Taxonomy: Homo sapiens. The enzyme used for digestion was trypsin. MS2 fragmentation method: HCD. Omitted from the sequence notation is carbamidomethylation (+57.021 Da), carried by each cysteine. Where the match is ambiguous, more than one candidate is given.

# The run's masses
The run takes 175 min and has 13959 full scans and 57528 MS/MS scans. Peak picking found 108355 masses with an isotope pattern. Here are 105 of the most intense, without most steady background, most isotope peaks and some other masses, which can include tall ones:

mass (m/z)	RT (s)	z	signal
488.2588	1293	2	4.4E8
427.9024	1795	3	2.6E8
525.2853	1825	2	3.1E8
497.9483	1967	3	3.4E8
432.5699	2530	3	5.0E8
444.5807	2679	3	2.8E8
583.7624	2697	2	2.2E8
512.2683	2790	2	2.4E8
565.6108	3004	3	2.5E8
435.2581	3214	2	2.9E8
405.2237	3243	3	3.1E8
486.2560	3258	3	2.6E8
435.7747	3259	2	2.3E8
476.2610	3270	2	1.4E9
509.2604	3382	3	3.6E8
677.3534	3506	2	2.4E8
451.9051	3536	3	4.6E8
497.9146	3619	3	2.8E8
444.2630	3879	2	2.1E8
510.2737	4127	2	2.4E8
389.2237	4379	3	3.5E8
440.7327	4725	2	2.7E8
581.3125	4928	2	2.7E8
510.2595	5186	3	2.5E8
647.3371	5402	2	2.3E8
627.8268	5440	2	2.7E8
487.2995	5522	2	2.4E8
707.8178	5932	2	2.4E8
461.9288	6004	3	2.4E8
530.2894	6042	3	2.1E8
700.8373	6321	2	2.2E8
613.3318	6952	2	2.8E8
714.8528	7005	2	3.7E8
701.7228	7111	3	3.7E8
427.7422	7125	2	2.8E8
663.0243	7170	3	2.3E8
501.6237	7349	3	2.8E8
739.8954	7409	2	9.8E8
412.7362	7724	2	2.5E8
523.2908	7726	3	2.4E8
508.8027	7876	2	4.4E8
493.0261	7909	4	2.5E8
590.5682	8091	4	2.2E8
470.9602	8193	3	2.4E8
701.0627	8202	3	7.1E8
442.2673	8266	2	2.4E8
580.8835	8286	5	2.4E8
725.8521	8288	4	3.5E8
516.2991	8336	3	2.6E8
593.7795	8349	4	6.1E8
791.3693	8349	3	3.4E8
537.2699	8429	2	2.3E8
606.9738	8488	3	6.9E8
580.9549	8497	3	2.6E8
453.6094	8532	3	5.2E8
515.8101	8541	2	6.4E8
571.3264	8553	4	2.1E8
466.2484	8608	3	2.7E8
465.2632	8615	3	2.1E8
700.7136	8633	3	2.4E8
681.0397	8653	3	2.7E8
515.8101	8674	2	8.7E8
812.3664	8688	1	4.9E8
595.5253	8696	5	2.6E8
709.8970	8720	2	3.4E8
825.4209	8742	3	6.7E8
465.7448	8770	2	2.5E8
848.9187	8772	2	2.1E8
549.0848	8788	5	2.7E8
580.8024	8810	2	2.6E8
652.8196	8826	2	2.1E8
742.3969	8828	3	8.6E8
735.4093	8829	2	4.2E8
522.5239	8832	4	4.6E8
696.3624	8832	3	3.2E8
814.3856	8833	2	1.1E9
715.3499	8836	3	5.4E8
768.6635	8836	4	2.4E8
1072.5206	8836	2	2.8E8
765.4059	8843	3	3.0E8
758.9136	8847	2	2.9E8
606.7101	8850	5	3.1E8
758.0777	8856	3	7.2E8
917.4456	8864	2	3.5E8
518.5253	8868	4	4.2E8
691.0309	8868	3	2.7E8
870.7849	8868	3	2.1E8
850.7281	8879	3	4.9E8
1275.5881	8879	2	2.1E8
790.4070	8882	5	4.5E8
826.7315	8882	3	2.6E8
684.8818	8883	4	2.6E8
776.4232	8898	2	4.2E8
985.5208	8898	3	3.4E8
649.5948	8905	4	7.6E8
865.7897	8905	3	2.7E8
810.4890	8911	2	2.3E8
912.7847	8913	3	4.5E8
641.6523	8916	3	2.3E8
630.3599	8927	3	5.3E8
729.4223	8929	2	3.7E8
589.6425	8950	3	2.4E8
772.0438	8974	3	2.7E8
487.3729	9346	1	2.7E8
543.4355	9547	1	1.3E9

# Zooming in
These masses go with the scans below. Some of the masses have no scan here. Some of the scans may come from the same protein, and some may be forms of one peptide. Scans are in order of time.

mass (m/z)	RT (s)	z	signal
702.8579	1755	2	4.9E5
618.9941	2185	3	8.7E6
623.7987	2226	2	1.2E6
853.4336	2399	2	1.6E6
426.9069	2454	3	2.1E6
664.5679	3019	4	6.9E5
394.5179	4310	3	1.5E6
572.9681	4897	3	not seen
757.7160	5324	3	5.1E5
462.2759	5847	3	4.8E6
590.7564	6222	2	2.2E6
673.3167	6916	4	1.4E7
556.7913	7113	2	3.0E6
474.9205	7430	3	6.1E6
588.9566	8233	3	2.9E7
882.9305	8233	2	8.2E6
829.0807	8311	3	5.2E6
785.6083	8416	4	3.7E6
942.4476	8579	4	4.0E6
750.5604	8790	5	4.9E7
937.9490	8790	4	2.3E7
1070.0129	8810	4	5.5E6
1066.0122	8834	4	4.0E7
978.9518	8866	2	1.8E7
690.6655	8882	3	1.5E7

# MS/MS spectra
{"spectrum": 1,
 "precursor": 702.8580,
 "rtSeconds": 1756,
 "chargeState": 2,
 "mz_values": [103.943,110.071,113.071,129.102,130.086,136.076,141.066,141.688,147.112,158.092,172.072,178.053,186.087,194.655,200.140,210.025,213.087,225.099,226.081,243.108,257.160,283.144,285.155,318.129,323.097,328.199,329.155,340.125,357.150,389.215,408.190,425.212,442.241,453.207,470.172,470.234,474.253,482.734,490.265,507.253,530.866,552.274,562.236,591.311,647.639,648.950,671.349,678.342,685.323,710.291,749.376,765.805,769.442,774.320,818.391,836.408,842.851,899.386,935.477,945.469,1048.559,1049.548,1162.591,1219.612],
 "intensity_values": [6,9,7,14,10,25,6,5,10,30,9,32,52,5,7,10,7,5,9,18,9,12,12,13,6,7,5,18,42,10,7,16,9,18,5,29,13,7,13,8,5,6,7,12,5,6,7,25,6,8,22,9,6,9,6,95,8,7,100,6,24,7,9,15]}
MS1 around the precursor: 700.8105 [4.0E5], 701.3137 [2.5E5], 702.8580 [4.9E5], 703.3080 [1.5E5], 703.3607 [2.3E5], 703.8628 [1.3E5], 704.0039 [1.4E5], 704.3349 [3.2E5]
Proposed peptide: NAGNIVSASTTNQK
Estimated probability: 0.99
From: Synaptojanin-1 (SYNJ1, O43426)
Ions assigned: 147.112 (y1), 389.215 (y3), 490.265 (y4), 591.311 (y5), 678.342 (y6), 749.376 (y7), 836.408 (y8), 935.477 (y9), 1048.559 (y10), 186.087 (b2), 243.108 (b3), 357.150 (b4), 470.234 (b5), 129.102 (y1-18), 130.086 (y1-17), 257.160 (y2-18), 818.391 (y8-18), 225.099 (b3-18), 226.081 (b3-17), 340.125 (b4-17), 453.207 (b5-17), 552.274 (b6-17), 158.092 (a2), 329.155 (a4), 442.241 (a5), 172.072 (int GN), 285.155 (int GNI)

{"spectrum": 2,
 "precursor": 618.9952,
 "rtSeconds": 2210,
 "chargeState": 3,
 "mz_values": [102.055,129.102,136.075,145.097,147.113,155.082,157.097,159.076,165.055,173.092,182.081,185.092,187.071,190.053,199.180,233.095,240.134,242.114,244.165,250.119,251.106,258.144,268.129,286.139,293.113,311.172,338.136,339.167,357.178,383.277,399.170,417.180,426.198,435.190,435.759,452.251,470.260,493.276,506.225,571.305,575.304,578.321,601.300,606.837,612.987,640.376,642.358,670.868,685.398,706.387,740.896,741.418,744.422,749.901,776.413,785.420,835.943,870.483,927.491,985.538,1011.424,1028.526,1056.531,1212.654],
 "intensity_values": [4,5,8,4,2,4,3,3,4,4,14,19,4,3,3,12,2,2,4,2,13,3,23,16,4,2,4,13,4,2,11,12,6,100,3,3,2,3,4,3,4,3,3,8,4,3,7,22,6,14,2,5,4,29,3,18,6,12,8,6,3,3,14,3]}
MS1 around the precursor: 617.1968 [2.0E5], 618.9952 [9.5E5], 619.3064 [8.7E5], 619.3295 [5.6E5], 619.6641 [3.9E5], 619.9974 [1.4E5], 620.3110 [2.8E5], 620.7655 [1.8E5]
Proposed peptide: [Acetyl]-AATASAGAGGIDGKPRTSPK
Estimated probability: 0.99
From: Mitochondrial 2-oxoglutarate/malate carrier protein (SLC25A11, Q02978)
Ions assigned: 147.113 (y1), 244.165 (y2), 685.398 (y6), 435.759 (y8^2), 985.538 (y9), 493.276 (y9^2), 578.321 (y11^2), 1212.654 (y12), 606.837 (y12^2), 642.358 (y13^2), 670.868 (y14^2), 706.387 (y15^2), 749.901 (y16^2), 785.420 (y17^2), 835.943 (y18^2), 185.092 (b2), 286.139 (b3), 357.178 (b4), 129.102 (y1-18), 740.896 (y16-18^2), 776.413 (y17-18^2), 268.129 (b3-18), 339.167 (b4-18), 426.198 (b5-18), 157.097 (a2), 258.144 (a3), 612.987 (precursor-18^3), 145.097 (int AT-28), 155.082 (int AT-18), 159.076 (int AS), 173.092 (int AT)

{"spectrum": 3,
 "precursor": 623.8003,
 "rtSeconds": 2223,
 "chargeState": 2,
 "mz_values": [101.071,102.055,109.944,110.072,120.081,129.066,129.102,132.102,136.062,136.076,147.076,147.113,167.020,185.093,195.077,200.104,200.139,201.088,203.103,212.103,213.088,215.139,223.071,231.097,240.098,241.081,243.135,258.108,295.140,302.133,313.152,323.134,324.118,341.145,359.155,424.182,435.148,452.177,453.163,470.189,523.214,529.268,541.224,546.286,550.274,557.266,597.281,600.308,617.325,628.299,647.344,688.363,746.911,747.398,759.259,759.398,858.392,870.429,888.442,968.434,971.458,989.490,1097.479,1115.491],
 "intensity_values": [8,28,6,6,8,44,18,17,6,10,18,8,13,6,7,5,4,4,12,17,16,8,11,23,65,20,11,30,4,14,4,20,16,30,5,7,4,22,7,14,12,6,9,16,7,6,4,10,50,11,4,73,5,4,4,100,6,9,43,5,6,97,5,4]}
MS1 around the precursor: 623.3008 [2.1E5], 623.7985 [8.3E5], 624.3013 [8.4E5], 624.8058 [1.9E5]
Proposed peptide: unassigned

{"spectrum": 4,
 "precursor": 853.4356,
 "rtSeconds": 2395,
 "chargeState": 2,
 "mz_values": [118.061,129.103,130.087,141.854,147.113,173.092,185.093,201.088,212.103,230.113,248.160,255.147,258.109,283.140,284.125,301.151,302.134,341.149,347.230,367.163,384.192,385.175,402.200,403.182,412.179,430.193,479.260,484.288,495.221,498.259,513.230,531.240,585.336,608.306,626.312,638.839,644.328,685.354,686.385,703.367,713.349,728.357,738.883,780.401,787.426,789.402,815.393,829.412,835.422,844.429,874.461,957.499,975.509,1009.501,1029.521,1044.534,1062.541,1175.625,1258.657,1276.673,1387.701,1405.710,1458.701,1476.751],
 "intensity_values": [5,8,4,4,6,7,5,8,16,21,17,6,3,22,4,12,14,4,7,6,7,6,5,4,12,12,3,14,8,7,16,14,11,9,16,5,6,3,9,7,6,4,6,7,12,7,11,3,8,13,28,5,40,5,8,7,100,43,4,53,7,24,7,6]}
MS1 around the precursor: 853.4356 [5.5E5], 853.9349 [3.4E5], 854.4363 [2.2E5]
Proposed peptide: GATAETLSTSTTTHVTK
Estimated probability: 0.99
From: Band 4.1-like protein 1 (EPB41L1, Q9H4G0)
Ions assigned: 147.113 (y1), 248.160 (y2), 347.230 (y3), 484.288 (y4), 585.336 (y5), 686.385 (y6), 787.426 (y7), 874.461 (y8), 975.509 (y9), 1062.541 (y10), 1175.625 (y11), 1276.673 (y12), 638.839 (y12^2), 1405.710 (y13), 703.367 (y13^2), 1476.751 (y14), 738.883 (y14^2), 789.402 (y15^2), 230.113 (b3), 301.151 (b4), 430.193 (b5), 531.240 (b6), 644.328 (b7), 1458.701 (b15), 129.103 (y1-18), 130.087 (y1-17), 957.499 (y9-18), 1044.534 (y10-18), 1258.657 (y12-18), 1387.701 (y13-18), 780.401 (y15-18^2), 212.103 (b3-18), 283.140 (b4-18), 412.179 (b5-18), 513.230 (b6-18), 626.312 (b7-18), 713.349 (b8-18), 402.200 (a5), 844.429 (precursor-18^2), 173.092 (int AT), 201.088 (int AE), 284.125 (int TAE-18), 302.134 (int TAE), 403.182 (int TAET)

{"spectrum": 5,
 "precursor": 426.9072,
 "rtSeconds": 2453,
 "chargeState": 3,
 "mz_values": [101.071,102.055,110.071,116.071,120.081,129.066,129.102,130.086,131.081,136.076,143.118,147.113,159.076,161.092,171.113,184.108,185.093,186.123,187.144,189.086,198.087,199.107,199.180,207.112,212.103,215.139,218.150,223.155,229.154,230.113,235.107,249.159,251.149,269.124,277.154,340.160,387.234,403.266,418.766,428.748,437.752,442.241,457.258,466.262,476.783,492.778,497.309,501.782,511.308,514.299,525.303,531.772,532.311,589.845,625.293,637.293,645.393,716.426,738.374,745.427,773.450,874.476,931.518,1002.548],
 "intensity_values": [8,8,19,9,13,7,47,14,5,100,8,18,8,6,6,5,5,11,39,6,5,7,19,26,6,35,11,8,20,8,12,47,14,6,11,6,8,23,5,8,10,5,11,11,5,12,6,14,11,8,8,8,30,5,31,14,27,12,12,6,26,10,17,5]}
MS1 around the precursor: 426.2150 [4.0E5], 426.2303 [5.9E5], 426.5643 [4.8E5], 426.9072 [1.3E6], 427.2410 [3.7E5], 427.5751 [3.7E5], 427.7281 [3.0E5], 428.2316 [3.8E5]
Proposed peptide: IYAGTGALEGKAK
Estimated probability: 0.99
From: Synaptojanin-1 (SYNJ1, O43426)
Ions assigned: 147.113 (y1), 218.150 (y2), 403.266 (y4), 532.311 (y5), 645.393 (y6), 716.426 (y7), 773.450 (y8), 387.234 (y8^2), 437.752 (y9^2), 931.518 (y10), 466.262 (y10^2), 1002.548 (y11), 501.782 (y11^2), 277.154 (b2), 129.102 (y1-18), 130.086 (y1-17), 514.299 (y5-18), 428.748 (y9-18^2), 457.258 (y10-18^2), 492.778 (y11-18^2), 249.159 (a2), 101.071 (int AG-28), 129.066 (int AG), 131.081 (int GT-28), 159.076 (int GT), 186.123 (int GK), 207.112 (int YA-28), 212.103 (int AGT-18), 230.113 (int AGT), 235.107 (int YA), 102.055 (immonium E), 136.076 (immonium Y)

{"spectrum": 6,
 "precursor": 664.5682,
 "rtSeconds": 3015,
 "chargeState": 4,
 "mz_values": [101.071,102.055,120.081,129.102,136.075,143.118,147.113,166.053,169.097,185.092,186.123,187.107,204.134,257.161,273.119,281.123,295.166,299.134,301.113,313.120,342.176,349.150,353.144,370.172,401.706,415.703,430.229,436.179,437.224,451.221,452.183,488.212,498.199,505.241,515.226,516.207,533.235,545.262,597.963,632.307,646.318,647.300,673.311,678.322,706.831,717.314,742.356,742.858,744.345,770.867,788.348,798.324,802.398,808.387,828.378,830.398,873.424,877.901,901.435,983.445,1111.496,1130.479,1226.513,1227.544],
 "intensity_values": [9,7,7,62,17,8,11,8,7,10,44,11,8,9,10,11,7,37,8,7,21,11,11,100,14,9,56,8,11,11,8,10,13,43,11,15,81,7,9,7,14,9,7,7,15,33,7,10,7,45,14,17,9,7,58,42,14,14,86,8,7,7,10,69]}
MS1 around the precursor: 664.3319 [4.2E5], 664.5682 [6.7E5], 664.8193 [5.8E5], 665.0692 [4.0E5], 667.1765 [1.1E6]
Proposed peptide: GESRSEALAVDGAGKPGAEEAQDPEGK
Estimated probability: 0.99
From: Chromogranin-A (CHGA, P10645)
Ions assigned: 147.113 (y1), 204.134 (y2), 430.229 (y4), 545.262 (y5), 673.311 (y6), 744.345 (y7), 1130.479 (y11), 1227.544 (y12), 678.322 (y13^2), 706.831 (y14^2), 742.356 (y15^2), 770.867 (y16^2), 828.378 (y17^2), 877.901 (y18^2), 717.314 (b7), 830.398 (b8), 415.703 (b8^2), 901.435 (b9), 451.221 (b9^2), 129.102 (y1-18), 186.123 (y2-18), 187.107 (y2-17), 983.445 (b21-17^2), 802.398 (a8), 257.161 (int AGK), 301.113 (int DGAG), 101.071 (immonium Q), 102.055 (immonium E), 742.858 (y15^2 iso1)

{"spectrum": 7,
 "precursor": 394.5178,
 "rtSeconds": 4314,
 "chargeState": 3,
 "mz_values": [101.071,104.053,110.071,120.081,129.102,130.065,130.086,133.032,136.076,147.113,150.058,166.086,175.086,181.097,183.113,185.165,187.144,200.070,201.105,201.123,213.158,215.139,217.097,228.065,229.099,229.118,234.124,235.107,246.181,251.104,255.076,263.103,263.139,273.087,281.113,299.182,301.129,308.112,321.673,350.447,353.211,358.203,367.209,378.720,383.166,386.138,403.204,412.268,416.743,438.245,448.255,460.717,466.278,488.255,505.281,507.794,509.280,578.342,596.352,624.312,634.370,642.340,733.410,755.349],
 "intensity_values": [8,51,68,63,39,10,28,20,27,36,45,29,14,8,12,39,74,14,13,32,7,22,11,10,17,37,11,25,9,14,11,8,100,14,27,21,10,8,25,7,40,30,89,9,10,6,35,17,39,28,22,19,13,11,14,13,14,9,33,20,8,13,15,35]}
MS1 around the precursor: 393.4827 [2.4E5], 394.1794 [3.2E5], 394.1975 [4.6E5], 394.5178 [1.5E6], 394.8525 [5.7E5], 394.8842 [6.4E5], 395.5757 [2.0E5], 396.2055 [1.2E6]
Proposed peptide: NFDYHQMVK
Estimated probability: 0.99
From: Synaptojanin-1 (SYNJ1, O43426)
Ions assigned: 147.113 (y1), 246.181 (y2), 505.281 (y4), 642.340 (y5), 321.673 (y5^2), 403.204 (y6^2), 460.717 (y7^2), 129.102 (y1-18), 130.086 (y1-17), 488.255 (y4-17), 234.124 (a2), 101.071 (immonium Q), 104.053 (immonium M), 110.071 (immonium H), 120.081 (immonium F), 136.076 (immonium Y)

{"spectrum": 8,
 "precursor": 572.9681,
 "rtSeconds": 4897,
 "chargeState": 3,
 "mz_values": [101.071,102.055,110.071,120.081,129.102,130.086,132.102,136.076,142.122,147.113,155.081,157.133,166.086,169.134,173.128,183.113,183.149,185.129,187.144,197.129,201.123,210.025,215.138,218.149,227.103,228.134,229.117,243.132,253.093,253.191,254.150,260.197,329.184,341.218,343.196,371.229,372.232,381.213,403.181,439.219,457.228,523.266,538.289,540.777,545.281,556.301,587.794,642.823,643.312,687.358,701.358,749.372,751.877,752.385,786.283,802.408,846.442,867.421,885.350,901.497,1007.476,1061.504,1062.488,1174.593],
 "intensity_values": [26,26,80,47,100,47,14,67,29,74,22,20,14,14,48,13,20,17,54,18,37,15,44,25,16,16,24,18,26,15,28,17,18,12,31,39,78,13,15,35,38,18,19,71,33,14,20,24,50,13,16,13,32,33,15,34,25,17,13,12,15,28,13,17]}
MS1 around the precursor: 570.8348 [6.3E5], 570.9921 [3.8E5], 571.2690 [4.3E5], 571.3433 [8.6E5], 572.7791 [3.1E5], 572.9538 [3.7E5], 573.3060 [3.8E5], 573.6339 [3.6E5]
Proposed peptide: LTTVQIGHDNSGLYAK
Estimated probability: 0.99
From: DENN domain-containing protein 5A (DENND5A, Q6IQ26)
Ions assigned: 147.113 (y1), 218.149 (y2), 381.213 (y3), 752.385 (y7), 867.421 (y8), 1061.504 (y10), 1174.593 (y11), 587.794 (y11^2), 701.358 (y13^2), 751.877 (y14^2), 802.408 (y15^2), 215.138 (b2), 129.102 (y1-18), 130.086 (y1-17), 201.123 (y2-17), 642.823 (y12-18^2), 643.312 (y12-17^2), 197.129 (b2-18), 187.144 (a2), 329.184 (int TVQ), 341.218 (int VQI), 101.071 (immonium Q), 110.071 (immonium H), 136.076 (immonium Y)

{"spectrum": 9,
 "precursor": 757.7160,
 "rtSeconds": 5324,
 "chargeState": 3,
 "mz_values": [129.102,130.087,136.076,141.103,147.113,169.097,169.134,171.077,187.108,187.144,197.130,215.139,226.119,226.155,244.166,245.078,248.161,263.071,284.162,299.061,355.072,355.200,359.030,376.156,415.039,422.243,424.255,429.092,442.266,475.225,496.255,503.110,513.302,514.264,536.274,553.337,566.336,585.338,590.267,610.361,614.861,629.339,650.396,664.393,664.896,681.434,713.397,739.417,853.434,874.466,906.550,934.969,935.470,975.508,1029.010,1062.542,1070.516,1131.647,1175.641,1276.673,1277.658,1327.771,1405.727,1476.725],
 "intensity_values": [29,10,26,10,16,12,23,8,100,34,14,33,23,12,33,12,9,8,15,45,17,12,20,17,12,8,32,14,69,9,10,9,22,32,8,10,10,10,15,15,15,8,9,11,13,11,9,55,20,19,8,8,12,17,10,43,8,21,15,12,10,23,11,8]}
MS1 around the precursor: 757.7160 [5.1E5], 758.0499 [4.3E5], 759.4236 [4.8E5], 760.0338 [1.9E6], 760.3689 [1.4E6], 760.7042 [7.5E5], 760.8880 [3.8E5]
Compared with scan 4, this peptide measures about 565.27 Da heavier. Shared peaks include scan 4's y2, y5, y8, y9, y10, y11, y12 and y13.
Proposed peptide: LTSTYGATAETLSTSTTTHVTK
Estimated probability: 0.99
From: Band 4.1-like protein 1 (EPB41L1, Q9H4G0)
Ions assigned: 147.113 (y1), 248.161 (y2), 585.338 (y5), 874.466 (y8), 975.508 (y9), 1062.542 (y10), 1175.641 (y11), 1276.673 (y12), 1405.727 (y13), 853.434 (y17^2), 934.969 (y18^2), 1029.010 (y20^2), 215.139 (b2), 129.102 (y1-18), 130.087 (y1-17), 1070.516 (y21-18^2), 197.130 (b2-18), 284.162 (b3-18), 187.144 (a2), 136.076 (immonium Y), 935.470 (y18^2 iso1)

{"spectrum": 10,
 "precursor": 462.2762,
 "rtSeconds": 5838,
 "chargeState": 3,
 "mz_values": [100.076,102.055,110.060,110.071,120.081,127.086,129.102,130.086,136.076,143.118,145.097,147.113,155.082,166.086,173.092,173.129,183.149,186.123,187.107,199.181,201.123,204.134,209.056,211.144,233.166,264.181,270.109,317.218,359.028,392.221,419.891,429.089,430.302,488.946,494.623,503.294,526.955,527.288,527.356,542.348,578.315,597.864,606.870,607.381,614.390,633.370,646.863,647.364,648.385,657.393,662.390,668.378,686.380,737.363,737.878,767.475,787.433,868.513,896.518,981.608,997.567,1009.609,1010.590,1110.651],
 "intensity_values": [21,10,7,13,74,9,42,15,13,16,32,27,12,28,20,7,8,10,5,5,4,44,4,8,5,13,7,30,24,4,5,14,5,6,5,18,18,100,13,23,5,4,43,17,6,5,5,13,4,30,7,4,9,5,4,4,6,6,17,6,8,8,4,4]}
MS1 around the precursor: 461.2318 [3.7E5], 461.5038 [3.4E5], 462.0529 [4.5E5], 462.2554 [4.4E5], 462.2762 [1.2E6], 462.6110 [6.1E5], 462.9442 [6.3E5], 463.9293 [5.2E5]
Proposed peptide: ATEIRSLSPIIGK
Estimated probability: 0.99
From: Band 4.1-like protein 1 (EPB41L1, Q9H4G0)
Ions assigned: 147.113 (y1), 204.134 (y2), 317.218 (y3), 430.302 (y4), 527.356 (y5), 264.181 (y5^2), 614.390 (y6), 542.348 (y10^2), 606.870 (y11^2), 657.393 (y12^2), 173.092 (b2), 129.102 (y1-18), 130.086 (y1-17), 186.123 (y2-18), 187.107 (y2-17), 597.864 (y11-18^2), 648.385 (y12-18^2), 155.082 (b2-18), 145.097 (a2), 102.055 (immonium E)

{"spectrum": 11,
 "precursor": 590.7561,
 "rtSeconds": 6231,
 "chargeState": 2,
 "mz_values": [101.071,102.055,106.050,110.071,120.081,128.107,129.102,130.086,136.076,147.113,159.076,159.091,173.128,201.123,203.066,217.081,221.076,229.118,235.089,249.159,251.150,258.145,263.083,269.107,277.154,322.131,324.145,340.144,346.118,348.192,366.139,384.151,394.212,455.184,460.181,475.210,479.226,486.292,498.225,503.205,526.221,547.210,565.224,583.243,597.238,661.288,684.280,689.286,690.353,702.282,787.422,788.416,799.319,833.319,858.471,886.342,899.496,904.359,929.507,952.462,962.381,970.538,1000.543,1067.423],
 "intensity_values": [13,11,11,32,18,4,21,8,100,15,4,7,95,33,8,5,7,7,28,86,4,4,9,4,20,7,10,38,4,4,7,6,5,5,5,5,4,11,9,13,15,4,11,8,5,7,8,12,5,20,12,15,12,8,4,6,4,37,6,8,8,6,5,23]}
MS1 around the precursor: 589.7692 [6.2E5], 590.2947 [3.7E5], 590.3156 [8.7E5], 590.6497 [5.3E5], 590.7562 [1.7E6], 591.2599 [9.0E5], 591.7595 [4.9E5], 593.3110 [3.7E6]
Proposed peptide: IYAMHWGTDS
Estimated probability: 0.99
From: Guanine nucleotide-binding protein G(I)/G(S)/G(T) subunit beta-1 (GNB1, P62873) (or a close relative)
Ions assigned: 106.050 (y1), 221.076 (y2), 565.224 (y5), 702.282 (y6), 833.319 (y7), 904.359 (y8), 1067.423 (y9), 277.154 (b2), 348.192 (b3), 479.226 (b4), 203.066 (y2-18), 547.210 (y5-18), 684.280 (y6-18), 886.342 (y8-18), 249.159 (a2), 159.076 (int GT), 217.081 (int TD), 269.107 (int MH), 324.145 (int HW), 340.144 (int AMH), 455.184 (int MHW), 460.181 (int WGTD), 503.205 (int YAMH), 526.221 (int AMHW), 110.071 (immonium H), 136.076 (immonium Y), 159.091 (immonium W)

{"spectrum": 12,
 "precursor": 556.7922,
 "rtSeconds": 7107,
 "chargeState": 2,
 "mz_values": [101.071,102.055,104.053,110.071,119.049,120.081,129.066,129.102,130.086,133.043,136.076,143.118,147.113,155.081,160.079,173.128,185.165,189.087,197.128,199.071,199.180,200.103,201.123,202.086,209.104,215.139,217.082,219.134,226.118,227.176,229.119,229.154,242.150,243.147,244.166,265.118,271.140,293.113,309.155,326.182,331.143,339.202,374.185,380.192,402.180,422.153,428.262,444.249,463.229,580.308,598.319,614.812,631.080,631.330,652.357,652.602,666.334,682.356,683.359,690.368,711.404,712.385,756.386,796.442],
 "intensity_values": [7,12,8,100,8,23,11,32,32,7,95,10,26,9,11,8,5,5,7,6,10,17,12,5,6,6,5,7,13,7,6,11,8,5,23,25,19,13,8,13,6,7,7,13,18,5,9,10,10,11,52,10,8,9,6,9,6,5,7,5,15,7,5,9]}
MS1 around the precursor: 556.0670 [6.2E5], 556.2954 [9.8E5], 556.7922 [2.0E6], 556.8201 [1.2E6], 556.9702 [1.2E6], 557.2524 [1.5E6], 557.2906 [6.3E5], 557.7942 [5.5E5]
Proposed peptide: GAAAMIPGPQTV
Estimated probability: 0.99
From: Band 4.1-like protein 1 (EPB41L1, Q9H4G0)
Ions assigned: 219.134 (y2), 444.249 (y4), 598.319 (y6), 711.404 (y7), 129.066 (b2), 200.103 (b3), 271.140 (b4), 402.180 (b5), 201.123 (y2-18), 580.308 (y6-18), 101.071 (a2), 243.147 (a4), 374.185 (a5), 380.192 (int PGPQ), 104.053 (immonium M)

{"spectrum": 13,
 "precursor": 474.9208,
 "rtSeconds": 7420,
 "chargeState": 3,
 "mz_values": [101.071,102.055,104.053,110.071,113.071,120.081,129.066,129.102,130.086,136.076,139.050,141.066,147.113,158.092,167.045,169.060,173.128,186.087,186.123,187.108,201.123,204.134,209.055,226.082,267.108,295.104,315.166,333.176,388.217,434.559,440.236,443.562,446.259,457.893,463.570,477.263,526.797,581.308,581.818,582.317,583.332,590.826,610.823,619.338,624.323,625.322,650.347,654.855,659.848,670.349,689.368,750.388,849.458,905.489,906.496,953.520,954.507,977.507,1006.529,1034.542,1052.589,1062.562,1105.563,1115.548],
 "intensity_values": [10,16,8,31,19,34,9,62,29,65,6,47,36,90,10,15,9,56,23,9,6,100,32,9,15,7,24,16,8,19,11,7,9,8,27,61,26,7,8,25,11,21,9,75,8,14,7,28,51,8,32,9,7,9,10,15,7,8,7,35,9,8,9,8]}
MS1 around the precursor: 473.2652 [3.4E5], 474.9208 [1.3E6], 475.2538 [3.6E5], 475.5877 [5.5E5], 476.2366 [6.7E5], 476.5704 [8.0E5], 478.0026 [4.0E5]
Proposed peptide: NAGQVFRGFLEGK
Estimated probability: 0.99
From: Synaptojanin-1 (SYNJ1, O43426)
Ions assigned: 147.113 (y1), 204.134 (y2), 333.176 (y3), 446.259 (y4), 650.347 (y6), 953.520 (y8), 477.263 (y8^2), 1052.589 (y9), 526.797 (y9^2), 590.826 (y10^2), 619.338 (y11^2), 654.855 (y12^2), 186.087 (b2), 129.102 (y1-18), 130.086 (y1-17), 186.123 (y2-18), 187.108 (y2-17), 315.166 (y3-18), 581.818 (y10-18^2), 582.317 (y10-17^2), 610.823 (y11-17^2), 169.060 (b2-17), 226.082 (b3-17), 158.092 (a2), 129.066 (int AG), 101.071 (immonium Q), 102.055 (immonium E), 120.081 (immonium F)

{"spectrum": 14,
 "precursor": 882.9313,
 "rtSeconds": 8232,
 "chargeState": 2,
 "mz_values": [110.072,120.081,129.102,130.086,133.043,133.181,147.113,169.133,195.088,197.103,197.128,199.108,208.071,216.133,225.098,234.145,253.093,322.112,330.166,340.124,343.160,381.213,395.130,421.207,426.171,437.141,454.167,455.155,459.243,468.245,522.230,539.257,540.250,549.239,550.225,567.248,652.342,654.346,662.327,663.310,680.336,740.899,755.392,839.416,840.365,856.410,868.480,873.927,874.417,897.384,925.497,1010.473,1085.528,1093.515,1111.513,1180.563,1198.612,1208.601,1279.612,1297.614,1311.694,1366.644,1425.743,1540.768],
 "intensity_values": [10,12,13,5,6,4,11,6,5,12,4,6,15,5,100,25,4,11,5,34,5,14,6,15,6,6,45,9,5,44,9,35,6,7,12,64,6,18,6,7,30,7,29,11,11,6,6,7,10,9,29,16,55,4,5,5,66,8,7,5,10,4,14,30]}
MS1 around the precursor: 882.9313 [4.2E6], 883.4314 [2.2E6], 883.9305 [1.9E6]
Proposed peptide: SHDNIICGITSVSFSK
Estimated probability: 0.99
From: Guanine nucleotide-binding protein G(I)/G(S)/G(T) subunit beta-1 (GNB1, P62873)
Ions assigned: 147.113 (y1), 234.145 (y2), 381.213 (y3), 468.245 (y4), 654.346 (y6), 755.392 (y7), 868.480 (y8), 925.497 (y9), 1085.528 (y10), 1198.612 (y11), 1311.694 (y12), 1425.743 (y13), 1540.768 (y14), 839.416 (y15^2), 225.098 (b2), 340.124 (b3), 454.167 (b4), 567.248 (b5), 680.336 (b6), 840.365 (b7), 897.384 (b8), 1010.473 (b9), 1111.513 (b10), 1297.614 (b12), 129.102 (y1-18), 130.086 (y1-17), 216.133 (y2-18), 322.112 (b3-18), 437.141 (b4-17), 549.239 (b5-18), 550.225 (b5-17), 662.327 (b6-18), 663.310 (b6-17), 1093.515 (b10-18), 1279.612 (b12-18), 1366.644 (b13-18), 197.103 (a2), 426.171 (a4), 539.257 (a5), 652.342 (a6), 873.927 (precursor-18^2), 874.417 (precursor-17^2), 253.093 (int HD), 343.160 (int DNI), 421.207 (int SVSF), 110.072 (immonium H), 120.081 (immonium F), 133.043 (immonium C(cam))

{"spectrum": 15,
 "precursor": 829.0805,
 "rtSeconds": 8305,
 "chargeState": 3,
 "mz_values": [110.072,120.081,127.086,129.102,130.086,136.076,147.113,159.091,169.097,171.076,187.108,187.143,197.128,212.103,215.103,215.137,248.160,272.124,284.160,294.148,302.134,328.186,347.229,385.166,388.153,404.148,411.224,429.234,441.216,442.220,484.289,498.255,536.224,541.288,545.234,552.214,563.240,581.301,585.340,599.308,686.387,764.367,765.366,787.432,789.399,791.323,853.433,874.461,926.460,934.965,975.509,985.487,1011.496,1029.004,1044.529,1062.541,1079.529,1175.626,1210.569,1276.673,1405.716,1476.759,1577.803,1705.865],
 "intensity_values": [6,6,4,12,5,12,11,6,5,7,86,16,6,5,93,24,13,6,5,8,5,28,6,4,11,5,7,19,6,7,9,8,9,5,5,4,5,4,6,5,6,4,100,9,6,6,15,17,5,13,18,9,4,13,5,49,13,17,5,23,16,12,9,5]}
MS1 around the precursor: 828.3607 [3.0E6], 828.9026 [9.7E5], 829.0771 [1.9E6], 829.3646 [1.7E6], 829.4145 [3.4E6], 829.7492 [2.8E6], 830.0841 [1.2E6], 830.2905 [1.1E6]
Relative to scan 9, the neutral mass is about 214.09 Da heavier. Shared peaks include scan 9's y9, y10, y11, y12, y13, y17^2, y18^2 and y20^2. Moved by the same mass: scan 9's b2 to 429.234 (b4 here).
Proposed peptide: DVLTSTYGATAETLSTSTTTHVTK
Estimated probability: 0.99
From: Band 4.1-like protein 1 (EPB41L1, Q9H4G0)
Ions assigned: 147.113 (y1), 248.160 (y2), 347.229 (y3), 484.289 (y4), 585.340 (y5), 686.387 (y6), 787.432 (y7), 874.461 (y8), 975.509 (y9), 1062.541 (y10), 1175.626 (y11), 1276.673 (y12), 1405.716 (y13), 1476.759 (y14), 1577.803 (y15), 789.399 (y15^2), 1705.865 (y17), 853.433 (y17^2), 934.965 (y18^2), 985.487 (y19^2), 1029.004 (y20^2), 1079.529 (y21^2), 215.103 (b2), 328.186 (b3), 429.234 (b4), 129.102 (y1-18), 130.086 (y1-17), 1044.529 (y10-18), 926.460 (y18-17^2), 411.224 (b4-18), 498.255 (b5-18), 599.308 (b6-18), 187.108 (a2), 187.143 (int LT-28), 197.128 (int LT-18), 215.137 (int LT), 302.134 (int TAE), 110.072 (immonium H), 136.076 (immonium Y)

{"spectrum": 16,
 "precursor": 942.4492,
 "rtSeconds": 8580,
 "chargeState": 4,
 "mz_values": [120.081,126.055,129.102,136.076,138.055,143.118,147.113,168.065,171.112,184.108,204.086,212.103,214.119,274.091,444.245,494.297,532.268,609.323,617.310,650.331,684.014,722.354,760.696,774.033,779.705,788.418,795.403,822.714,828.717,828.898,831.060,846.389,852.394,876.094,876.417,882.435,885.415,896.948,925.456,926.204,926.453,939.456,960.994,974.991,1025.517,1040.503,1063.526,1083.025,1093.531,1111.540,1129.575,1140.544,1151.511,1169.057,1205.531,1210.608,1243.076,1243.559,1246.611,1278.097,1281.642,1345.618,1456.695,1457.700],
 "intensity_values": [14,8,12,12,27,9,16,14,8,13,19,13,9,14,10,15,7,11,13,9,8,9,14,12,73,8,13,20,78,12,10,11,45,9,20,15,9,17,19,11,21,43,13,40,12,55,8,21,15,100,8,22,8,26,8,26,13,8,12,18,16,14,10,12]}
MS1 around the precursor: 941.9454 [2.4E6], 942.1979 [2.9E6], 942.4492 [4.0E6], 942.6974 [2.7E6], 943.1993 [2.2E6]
Proposed peptide: ADRAGVLAGHDNRVSCLGVTDDGM[Oxidation]AVATGSWDSFLK via the M+2 peak
Estimated probability: 0.99
From: Guanine nucleotide-binding protein G(I)/G(S)/G(T) subunit beta-1 (GNB1, P62873)
Ions assigned: 147.113 (y1), 494.297 (y4), 609.323 (y5), 795.403 (y6), 882.435 (y7), 939.456 (y8), 1040.503 (y9), 1111.540 (y10), 1210.608 (y11), 1281.642 (y12), 1063.526 (b11), 532.268 (b11^2), 896.948 (b17^2), 925.456 (b18^2), 617.310 (b18^3), 974.991 (b19^2), 650.331 (b19^3), 1025.517 (b20^2), 684.014 (b20^3), 1083.025 (b21^2), 722.354 (b21^3), 1140.544 (b22^2), 760.696 (b22^3), 1169.057 (b23^2), 779.705 (b23^3), 828.717 (b24^3), 1278.097 (b25^2), 852.394 (b25^3), 885.415 (b26^3), 129.102 (y1-18), 1093.531 (y10-18), 143.118 (int LG-28), 171.112 (int LG), 120.081 (immonium F)

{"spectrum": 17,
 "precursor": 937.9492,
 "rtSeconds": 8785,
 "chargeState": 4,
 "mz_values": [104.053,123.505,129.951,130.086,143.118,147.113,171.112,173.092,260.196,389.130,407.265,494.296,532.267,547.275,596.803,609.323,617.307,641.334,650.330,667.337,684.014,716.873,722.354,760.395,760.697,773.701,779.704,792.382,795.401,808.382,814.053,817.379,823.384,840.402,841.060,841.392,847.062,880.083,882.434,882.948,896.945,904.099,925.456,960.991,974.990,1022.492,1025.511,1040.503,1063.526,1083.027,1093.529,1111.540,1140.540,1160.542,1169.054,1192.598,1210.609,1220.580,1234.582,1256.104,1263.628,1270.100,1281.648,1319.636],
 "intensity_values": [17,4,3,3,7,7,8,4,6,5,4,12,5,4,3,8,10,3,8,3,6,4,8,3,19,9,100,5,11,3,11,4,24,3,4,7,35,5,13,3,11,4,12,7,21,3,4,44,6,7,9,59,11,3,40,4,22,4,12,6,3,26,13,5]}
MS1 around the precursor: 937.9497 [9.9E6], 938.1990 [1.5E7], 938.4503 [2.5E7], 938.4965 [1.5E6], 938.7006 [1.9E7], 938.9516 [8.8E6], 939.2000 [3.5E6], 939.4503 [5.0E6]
Proposed peptide: ADRAGVLAGHDNRVSCLGVTDDGMAVATGSWDSFLK
Estimated probability: 0.98
From: Guanine nucleotide-binding protein G(I)/G(S)/G(T) subunit beta-1 (GNB1, P62873)
Ions assigned: 147.113 (y1), 260.196 (y2), 407.265 (y3), 494.296 (y4), 609.323 (y5), 795.401 (y6), 882.434 (y7), 1040.503 (y9), 1111.540 (y10), 1210.609 (y11), 1281.648 (y12), 1093.529 (y31^3), 1063.526 (b11), 532.267 (b11^2), 667.337 (b13^2), 716.873 (b14^2), 760.395 (b15^2), 840.402 (b16^2), 896.945 (b17^2), 925.456 (b18^2), 617.307 (b18^3), 974.990 (b19^2), 650.330 (b19^3), 1025.511 (b20^2), 684.014 (b20^3), 1083.027 (b21^2), 722.354 (b21^3), 1140.540 (b22^2), 760.697 (b22^3), 1169.054 (b23^2), 779.704 (b23^3), 1234.582 (b24^2), 823.384 (b24^3), 1270.100 (b25^2), 847.062 (b25^3), 1319.636 (b26^2), 880.083 (b26^3), 130.086 (y1-17), 1022.492 (y9-18), 1192.598 (y11-18), 596.803 (y11-18^2), 1263.628 (y12-18), 1160.542 (b12-17), 143.118 (int LG-28), 171.112 (int LG), 173.092 (int AT), 389.130 (int TDDG), 104.053 (immonium M)

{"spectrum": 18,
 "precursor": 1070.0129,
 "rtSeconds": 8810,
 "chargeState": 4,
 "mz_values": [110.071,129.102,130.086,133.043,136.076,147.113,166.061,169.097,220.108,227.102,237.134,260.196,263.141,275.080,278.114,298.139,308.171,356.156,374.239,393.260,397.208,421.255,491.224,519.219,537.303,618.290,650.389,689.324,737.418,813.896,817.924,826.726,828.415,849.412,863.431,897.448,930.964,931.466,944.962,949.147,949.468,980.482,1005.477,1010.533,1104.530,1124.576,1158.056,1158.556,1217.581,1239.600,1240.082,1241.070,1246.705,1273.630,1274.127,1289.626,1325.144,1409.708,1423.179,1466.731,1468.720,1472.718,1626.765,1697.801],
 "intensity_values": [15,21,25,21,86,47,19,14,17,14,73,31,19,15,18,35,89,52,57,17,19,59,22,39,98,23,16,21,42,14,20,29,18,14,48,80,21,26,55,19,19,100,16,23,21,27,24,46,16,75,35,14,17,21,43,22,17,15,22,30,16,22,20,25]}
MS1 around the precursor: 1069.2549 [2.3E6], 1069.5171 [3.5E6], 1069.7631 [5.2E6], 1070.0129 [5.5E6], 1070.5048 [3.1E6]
Proposed peptide: VHAIPLRSSWVM[Oxidation]TCAYAPSGN[Deamidated]YVACGGLDNICSIYNLK via the M+2 peak
Estimated probability: 0.85
Competing matches: anything else [0.15]
From: Guanine nucleotide-binding protein G(I)/G(S)/G(T) subunit beta-1 (GNB1, P62873)
Ions assigned: 147.113 (y1), 260.196 (y2), 374.239 (y3), 537.303 (y4), 650.389 (y5), 737.418 (y6), 897.448 (y7), 1010.533 (y8), 1124.576 (y9), 1239.600 (y10), 1409.708 (y12), 1466.731 (y13), 1626.765 (y14), 1697.801 (y15), 237.134 (b2), 308.171 (b3), 421.255 (b4), 1246.705 (b11), 863.431 (b15^2), 944.962 (b16^2), 980.482 (b17^2), 1158.556 (b21^2), 1240.082 (b22^2), 129.102 (y1-18), 130.086 (y1-17), 393.260 (a4), 169.097 (int AP), 263.141 (int YV), 275.080 (int CGG), 278.114 (int YN), 110.071 (immonium H), 133.043 (immonium C(cam)), 136.076 (immonium Y)

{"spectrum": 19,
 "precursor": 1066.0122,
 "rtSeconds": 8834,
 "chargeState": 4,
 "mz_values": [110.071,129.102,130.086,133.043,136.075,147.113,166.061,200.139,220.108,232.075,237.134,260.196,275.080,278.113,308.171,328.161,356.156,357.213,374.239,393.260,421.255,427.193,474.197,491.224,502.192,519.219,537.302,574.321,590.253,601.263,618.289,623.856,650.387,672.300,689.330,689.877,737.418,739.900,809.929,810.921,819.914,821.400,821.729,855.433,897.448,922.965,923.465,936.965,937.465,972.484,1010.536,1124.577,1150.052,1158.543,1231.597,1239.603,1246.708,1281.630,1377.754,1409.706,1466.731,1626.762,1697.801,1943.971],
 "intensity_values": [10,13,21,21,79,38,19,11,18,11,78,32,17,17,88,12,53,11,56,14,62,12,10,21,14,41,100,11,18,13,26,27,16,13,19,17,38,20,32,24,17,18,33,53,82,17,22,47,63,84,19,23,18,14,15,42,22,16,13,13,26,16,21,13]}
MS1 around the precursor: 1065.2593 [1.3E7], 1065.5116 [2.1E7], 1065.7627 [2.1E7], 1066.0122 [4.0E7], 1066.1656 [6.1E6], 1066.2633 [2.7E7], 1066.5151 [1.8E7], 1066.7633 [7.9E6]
Proposed peptide: VHAIPLRSSWVMTCAYAPSGNYVACGGLDNICSIYNLK via the M+3 peak
Estimated probability: 0.85
Competing matches: VHAIPLRSSWVMTCAYAPSGN[Deamidated]YVACGGLDNICSIYNLK via the M+2 peak [0.15]
From: Guanine nucleotide-binding protein G(I)/G(S)/G(T) subunit beta-1 (GNB1, P62873)
Ions assigned (first sequence): 147.113 (y1), 260.196 (y2), 374.239 (y3), 537.302 (y4), 650.387 (y5), 737.418 (y6), 897.448 (y7), 1010.536 (y8), 1124.577 (y9), 1239.603 (y10), 1409.706 (y12), 1466.731 (y13), 1626.762 (y14), 1697.801 (y15), 237.134 (b2), 308.171 (b3), 421.255 (b4), 574.321 (b10^2), 1246.708 (b11), 623.856 (b11^2), 1377.754 (b12), 739.900 (b13^2), 819.914 (b14^2), 855.433 (b15^2), 936.965 (b16^2), 1943.971 (b17), 972.484 (b17^2), 1150.052 (b21^2), 1231.597 (b22^2), 821.400 (b22^3), 129.102 (y1-18), 130.086 (y1-17), 357.213 (y3-17), 393.260 (a4), 232.075 (int CA), 275.080 (int CGG), 278.113 (int NY), 356.156 (int PSGN), 519.219 (int PSGNY), 618.289 (int PSGNYV), 110.071 (immonium H), 133.043 (immonium C(cam)), 136.075 (immonium Y), 821.729 (b22^3 iso1), 937.465 (b16^2 iso1)

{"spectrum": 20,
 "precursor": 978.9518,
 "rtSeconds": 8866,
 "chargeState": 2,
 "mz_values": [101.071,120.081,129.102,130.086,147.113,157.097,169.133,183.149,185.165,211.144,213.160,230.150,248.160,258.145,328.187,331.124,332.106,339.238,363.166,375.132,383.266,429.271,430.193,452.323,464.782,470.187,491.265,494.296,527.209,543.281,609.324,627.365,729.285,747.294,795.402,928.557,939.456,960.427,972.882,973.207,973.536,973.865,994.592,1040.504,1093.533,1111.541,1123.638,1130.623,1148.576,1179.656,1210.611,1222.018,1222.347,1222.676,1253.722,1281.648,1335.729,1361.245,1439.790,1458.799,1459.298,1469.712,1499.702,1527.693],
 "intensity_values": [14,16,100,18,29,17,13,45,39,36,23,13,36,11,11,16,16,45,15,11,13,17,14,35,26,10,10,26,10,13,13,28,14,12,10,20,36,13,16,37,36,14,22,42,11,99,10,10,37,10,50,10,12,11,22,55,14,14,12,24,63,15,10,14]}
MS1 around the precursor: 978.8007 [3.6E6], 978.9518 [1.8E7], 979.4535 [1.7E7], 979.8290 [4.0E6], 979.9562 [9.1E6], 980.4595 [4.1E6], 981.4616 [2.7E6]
Compared with scan 17, this peptide measures about 1791.88 Da lighter. Shared peaks include scan 17's y1, y4, y5, y6, y9, y10, y11 and y12.
Proposed peptide: GVTDDGMAVATGSWDSFLK
Estimated probability: 0.99
From: Guanine nucleotide-binding protein G(I)/G(S)/G(T) subunit beta-1 (GNB1, P62873) (or a close relative)
Ions assigned: 147.113 (y1), 494.296 (y4), 609.324 (y5), 795.402 (y6), 939.456 (y8), 1040.504 (y9), 1111.541 (y10), 1210.611 (y11), 1281.648 (y12), 1469.712 (y14), 157.097 (b2), 258.145 (b3), 747.294 (b8), 130.086 (y1-17), 1093.533 (y10-18), 470.187 (b5-18), 527.209 (b6-18), 729.285 (b8-18), 129.102 (a2), 230.150 (a3), 332.106 (int TDD), 375.132 (int DGMA), 120.081 (immonium F)

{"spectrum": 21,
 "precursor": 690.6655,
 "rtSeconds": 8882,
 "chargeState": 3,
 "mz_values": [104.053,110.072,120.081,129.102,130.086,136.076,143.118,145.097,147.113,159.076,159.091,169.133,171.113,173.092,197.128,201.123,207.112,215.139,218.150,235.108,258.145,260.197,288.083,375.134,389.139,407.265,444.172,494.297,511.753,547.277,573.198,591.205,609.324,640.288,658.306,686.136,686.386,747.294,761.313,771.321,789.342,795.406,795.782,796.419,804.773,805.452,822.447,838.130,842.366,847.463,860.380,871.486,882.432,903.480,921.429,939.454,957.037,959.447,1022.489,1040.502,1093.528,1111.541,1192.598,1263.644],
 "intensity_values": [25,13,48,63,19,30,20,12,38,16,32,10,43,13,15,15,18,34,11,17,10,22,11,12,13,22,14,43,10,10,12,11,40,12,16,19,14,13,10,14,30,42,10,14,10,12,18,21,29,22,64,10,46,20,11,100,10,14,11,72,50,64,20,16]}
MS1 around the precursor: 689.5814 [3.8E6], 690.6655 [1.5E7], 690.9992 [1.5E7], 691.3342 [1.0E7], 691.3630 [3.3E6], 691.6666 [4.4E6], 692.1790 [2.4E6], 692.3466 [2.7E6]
Compared with scan 20, the neutral mass is about 113.09 Da heavier. Shared peaks include that scan's y1, y4, y5, y6, y8, y9 and y10. Moved by the same mass: scan 20's b8 to 860.380 (b9 here).
Proposed peptide: LGVTDDGMAVATGSWDSFLK
Estimated probability: 0.99
From: Guanine nucleotide-binding protein G(I)/G(S)/G(T) subunit beta-1 (GNB1, P62873) (or a close relative)
Ions assigned: 147.113 (y1), 260.197 (y2), 407.265 (y3), 494.297 (y4), 609.324 (y5), 795.406 (y6), 882.432 (y7), 939.454 (y8), 1040.502 (y9), 1111.541 (y10), 171.113 (b2), 658.306 (b7), 789.342 (b8), 860.380 (b9), 959.447 (b10), 129.102 (y1-18), 130.086 (y1-17), 1022.489 (y9-18), 511.753 (y9-18^2), 1093.528 (y10-18), 1192.598 (y11-18), 1263.644 (y12-18), 640.288 (b7-18), 842.366 (b9-18), 143.118 (a2), 145.097 (int AT-28), 159.076 (int TG), 173.092 (int AT), 201.123 (int VT), 207.112 (int SF-28), 235.108 (int SF), 258.145 (int GVT), 288.083 (int DDG), 375.134 (int DGMA), 104.053 (immonium M), 120.081 (immonium F), 159.091 (immonium W)

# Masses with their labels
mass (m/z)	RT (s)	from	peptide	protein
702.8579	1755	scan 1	NAGNIVSASTTNQK	SYNJ1
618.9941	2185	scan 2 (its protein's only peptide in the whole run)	[Acetyl]-AATASAGAGGIDGKPRTSPK	SLC25A11 (rests on one peptide)
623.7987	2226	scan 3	unlabelled	-
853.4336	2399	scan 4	GATAETLSTSTTTHVTK	EPB41L1
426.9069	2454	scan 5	IYAGTGALEGKAK	SYNJ1
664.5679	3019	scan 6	GESRSEALAVDGAGKPGAEEAQDPEGK	CHGA
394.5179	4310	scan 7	NFDYHQMVK	SYNJ1
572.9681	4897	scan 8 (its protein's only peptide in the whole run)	LTTVQIGHDNSGLYAK	DENND5A (rests on one peptide)
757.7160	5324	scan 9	LTSTYGATAETLSTSTTTHVTK	EPB41L1
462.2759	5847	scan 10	ATEIRSLSPIIGK	EPB41L1
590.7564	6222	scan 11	IYAMHWGTDS	GNB1 (or a close relative)
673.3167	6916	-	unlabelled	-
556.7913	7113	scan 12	GAAAMIPGPQTV	EPB41L1
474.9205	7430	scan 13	NAGQVFRGFLEGK	SYNJ1
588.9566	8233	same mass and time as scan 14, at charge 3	SHDNIICGITSVSFSK	GNB1
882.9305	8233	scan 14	SHDNIICGITSVSFSK	GNB1
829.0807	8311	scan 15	DVLTSTYGATAETLSTSTTTHVTK	EPB41L1
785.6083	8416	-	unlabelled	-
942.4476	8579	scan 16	ADRAGVLAGHDNRVSCLGVTDDGM[Oxidation]AVATGSWDSFLK via the M+2 peak	GNB1
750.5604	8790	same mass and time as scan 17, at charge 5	ADRAGVLAGHDNRVSCLGVTDDGMAVATGSWDSFLK	GNB1
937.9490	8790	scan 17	ADRAGVLAGHDNRVSCLGVTDDGMAVATGSWDSFLK	GNB1
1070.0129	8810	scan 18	VHAIPLRSSWVM[Oxidation]TCAYAPSGN[Deamidated]YVACGGLDNICSIYNLK via the M+2 peak	GNB1
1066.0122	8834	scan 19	VHAIPLRSSWVMTCAYAPSGNYVACGGLDNICSIYNLK via the M+3 peak	GNB1
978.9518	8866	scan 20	GVTDDGMAVATGSWDSFLK	GNB1 (or a close relative)
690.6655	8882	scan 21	LGVTDDGMAVATGSWDSFLK	GNB1 (or a close relative)

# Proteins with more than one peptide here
- Scans 1, 5, 7 and 13: 4 peptides of Synaptojanin-1 (SYNJ1, O43426). These scans cover residues 332-340, 439-451, 596-609 and 765-777 of its 1573 residues.
- Scans 4, 9, 10, 12 and 15: 5 peptides of Band 4.1-like protein 1 (EPB41L1, Q9H4G0). These scans cover residues 765-813 of its 881 residues.
- Scans 11, 14, 16, 17, 18, 19, 20 and 21: 6 peptides of Guanine nucleotide-binding protein G(I)/G(S)/G(T) subunit beta-1 (GNB1, P62873). These scans cover residues 58-67, 90-127, 265-280 and 302-337 of its 340 residues. 3 of the peptides could also come from a close relative.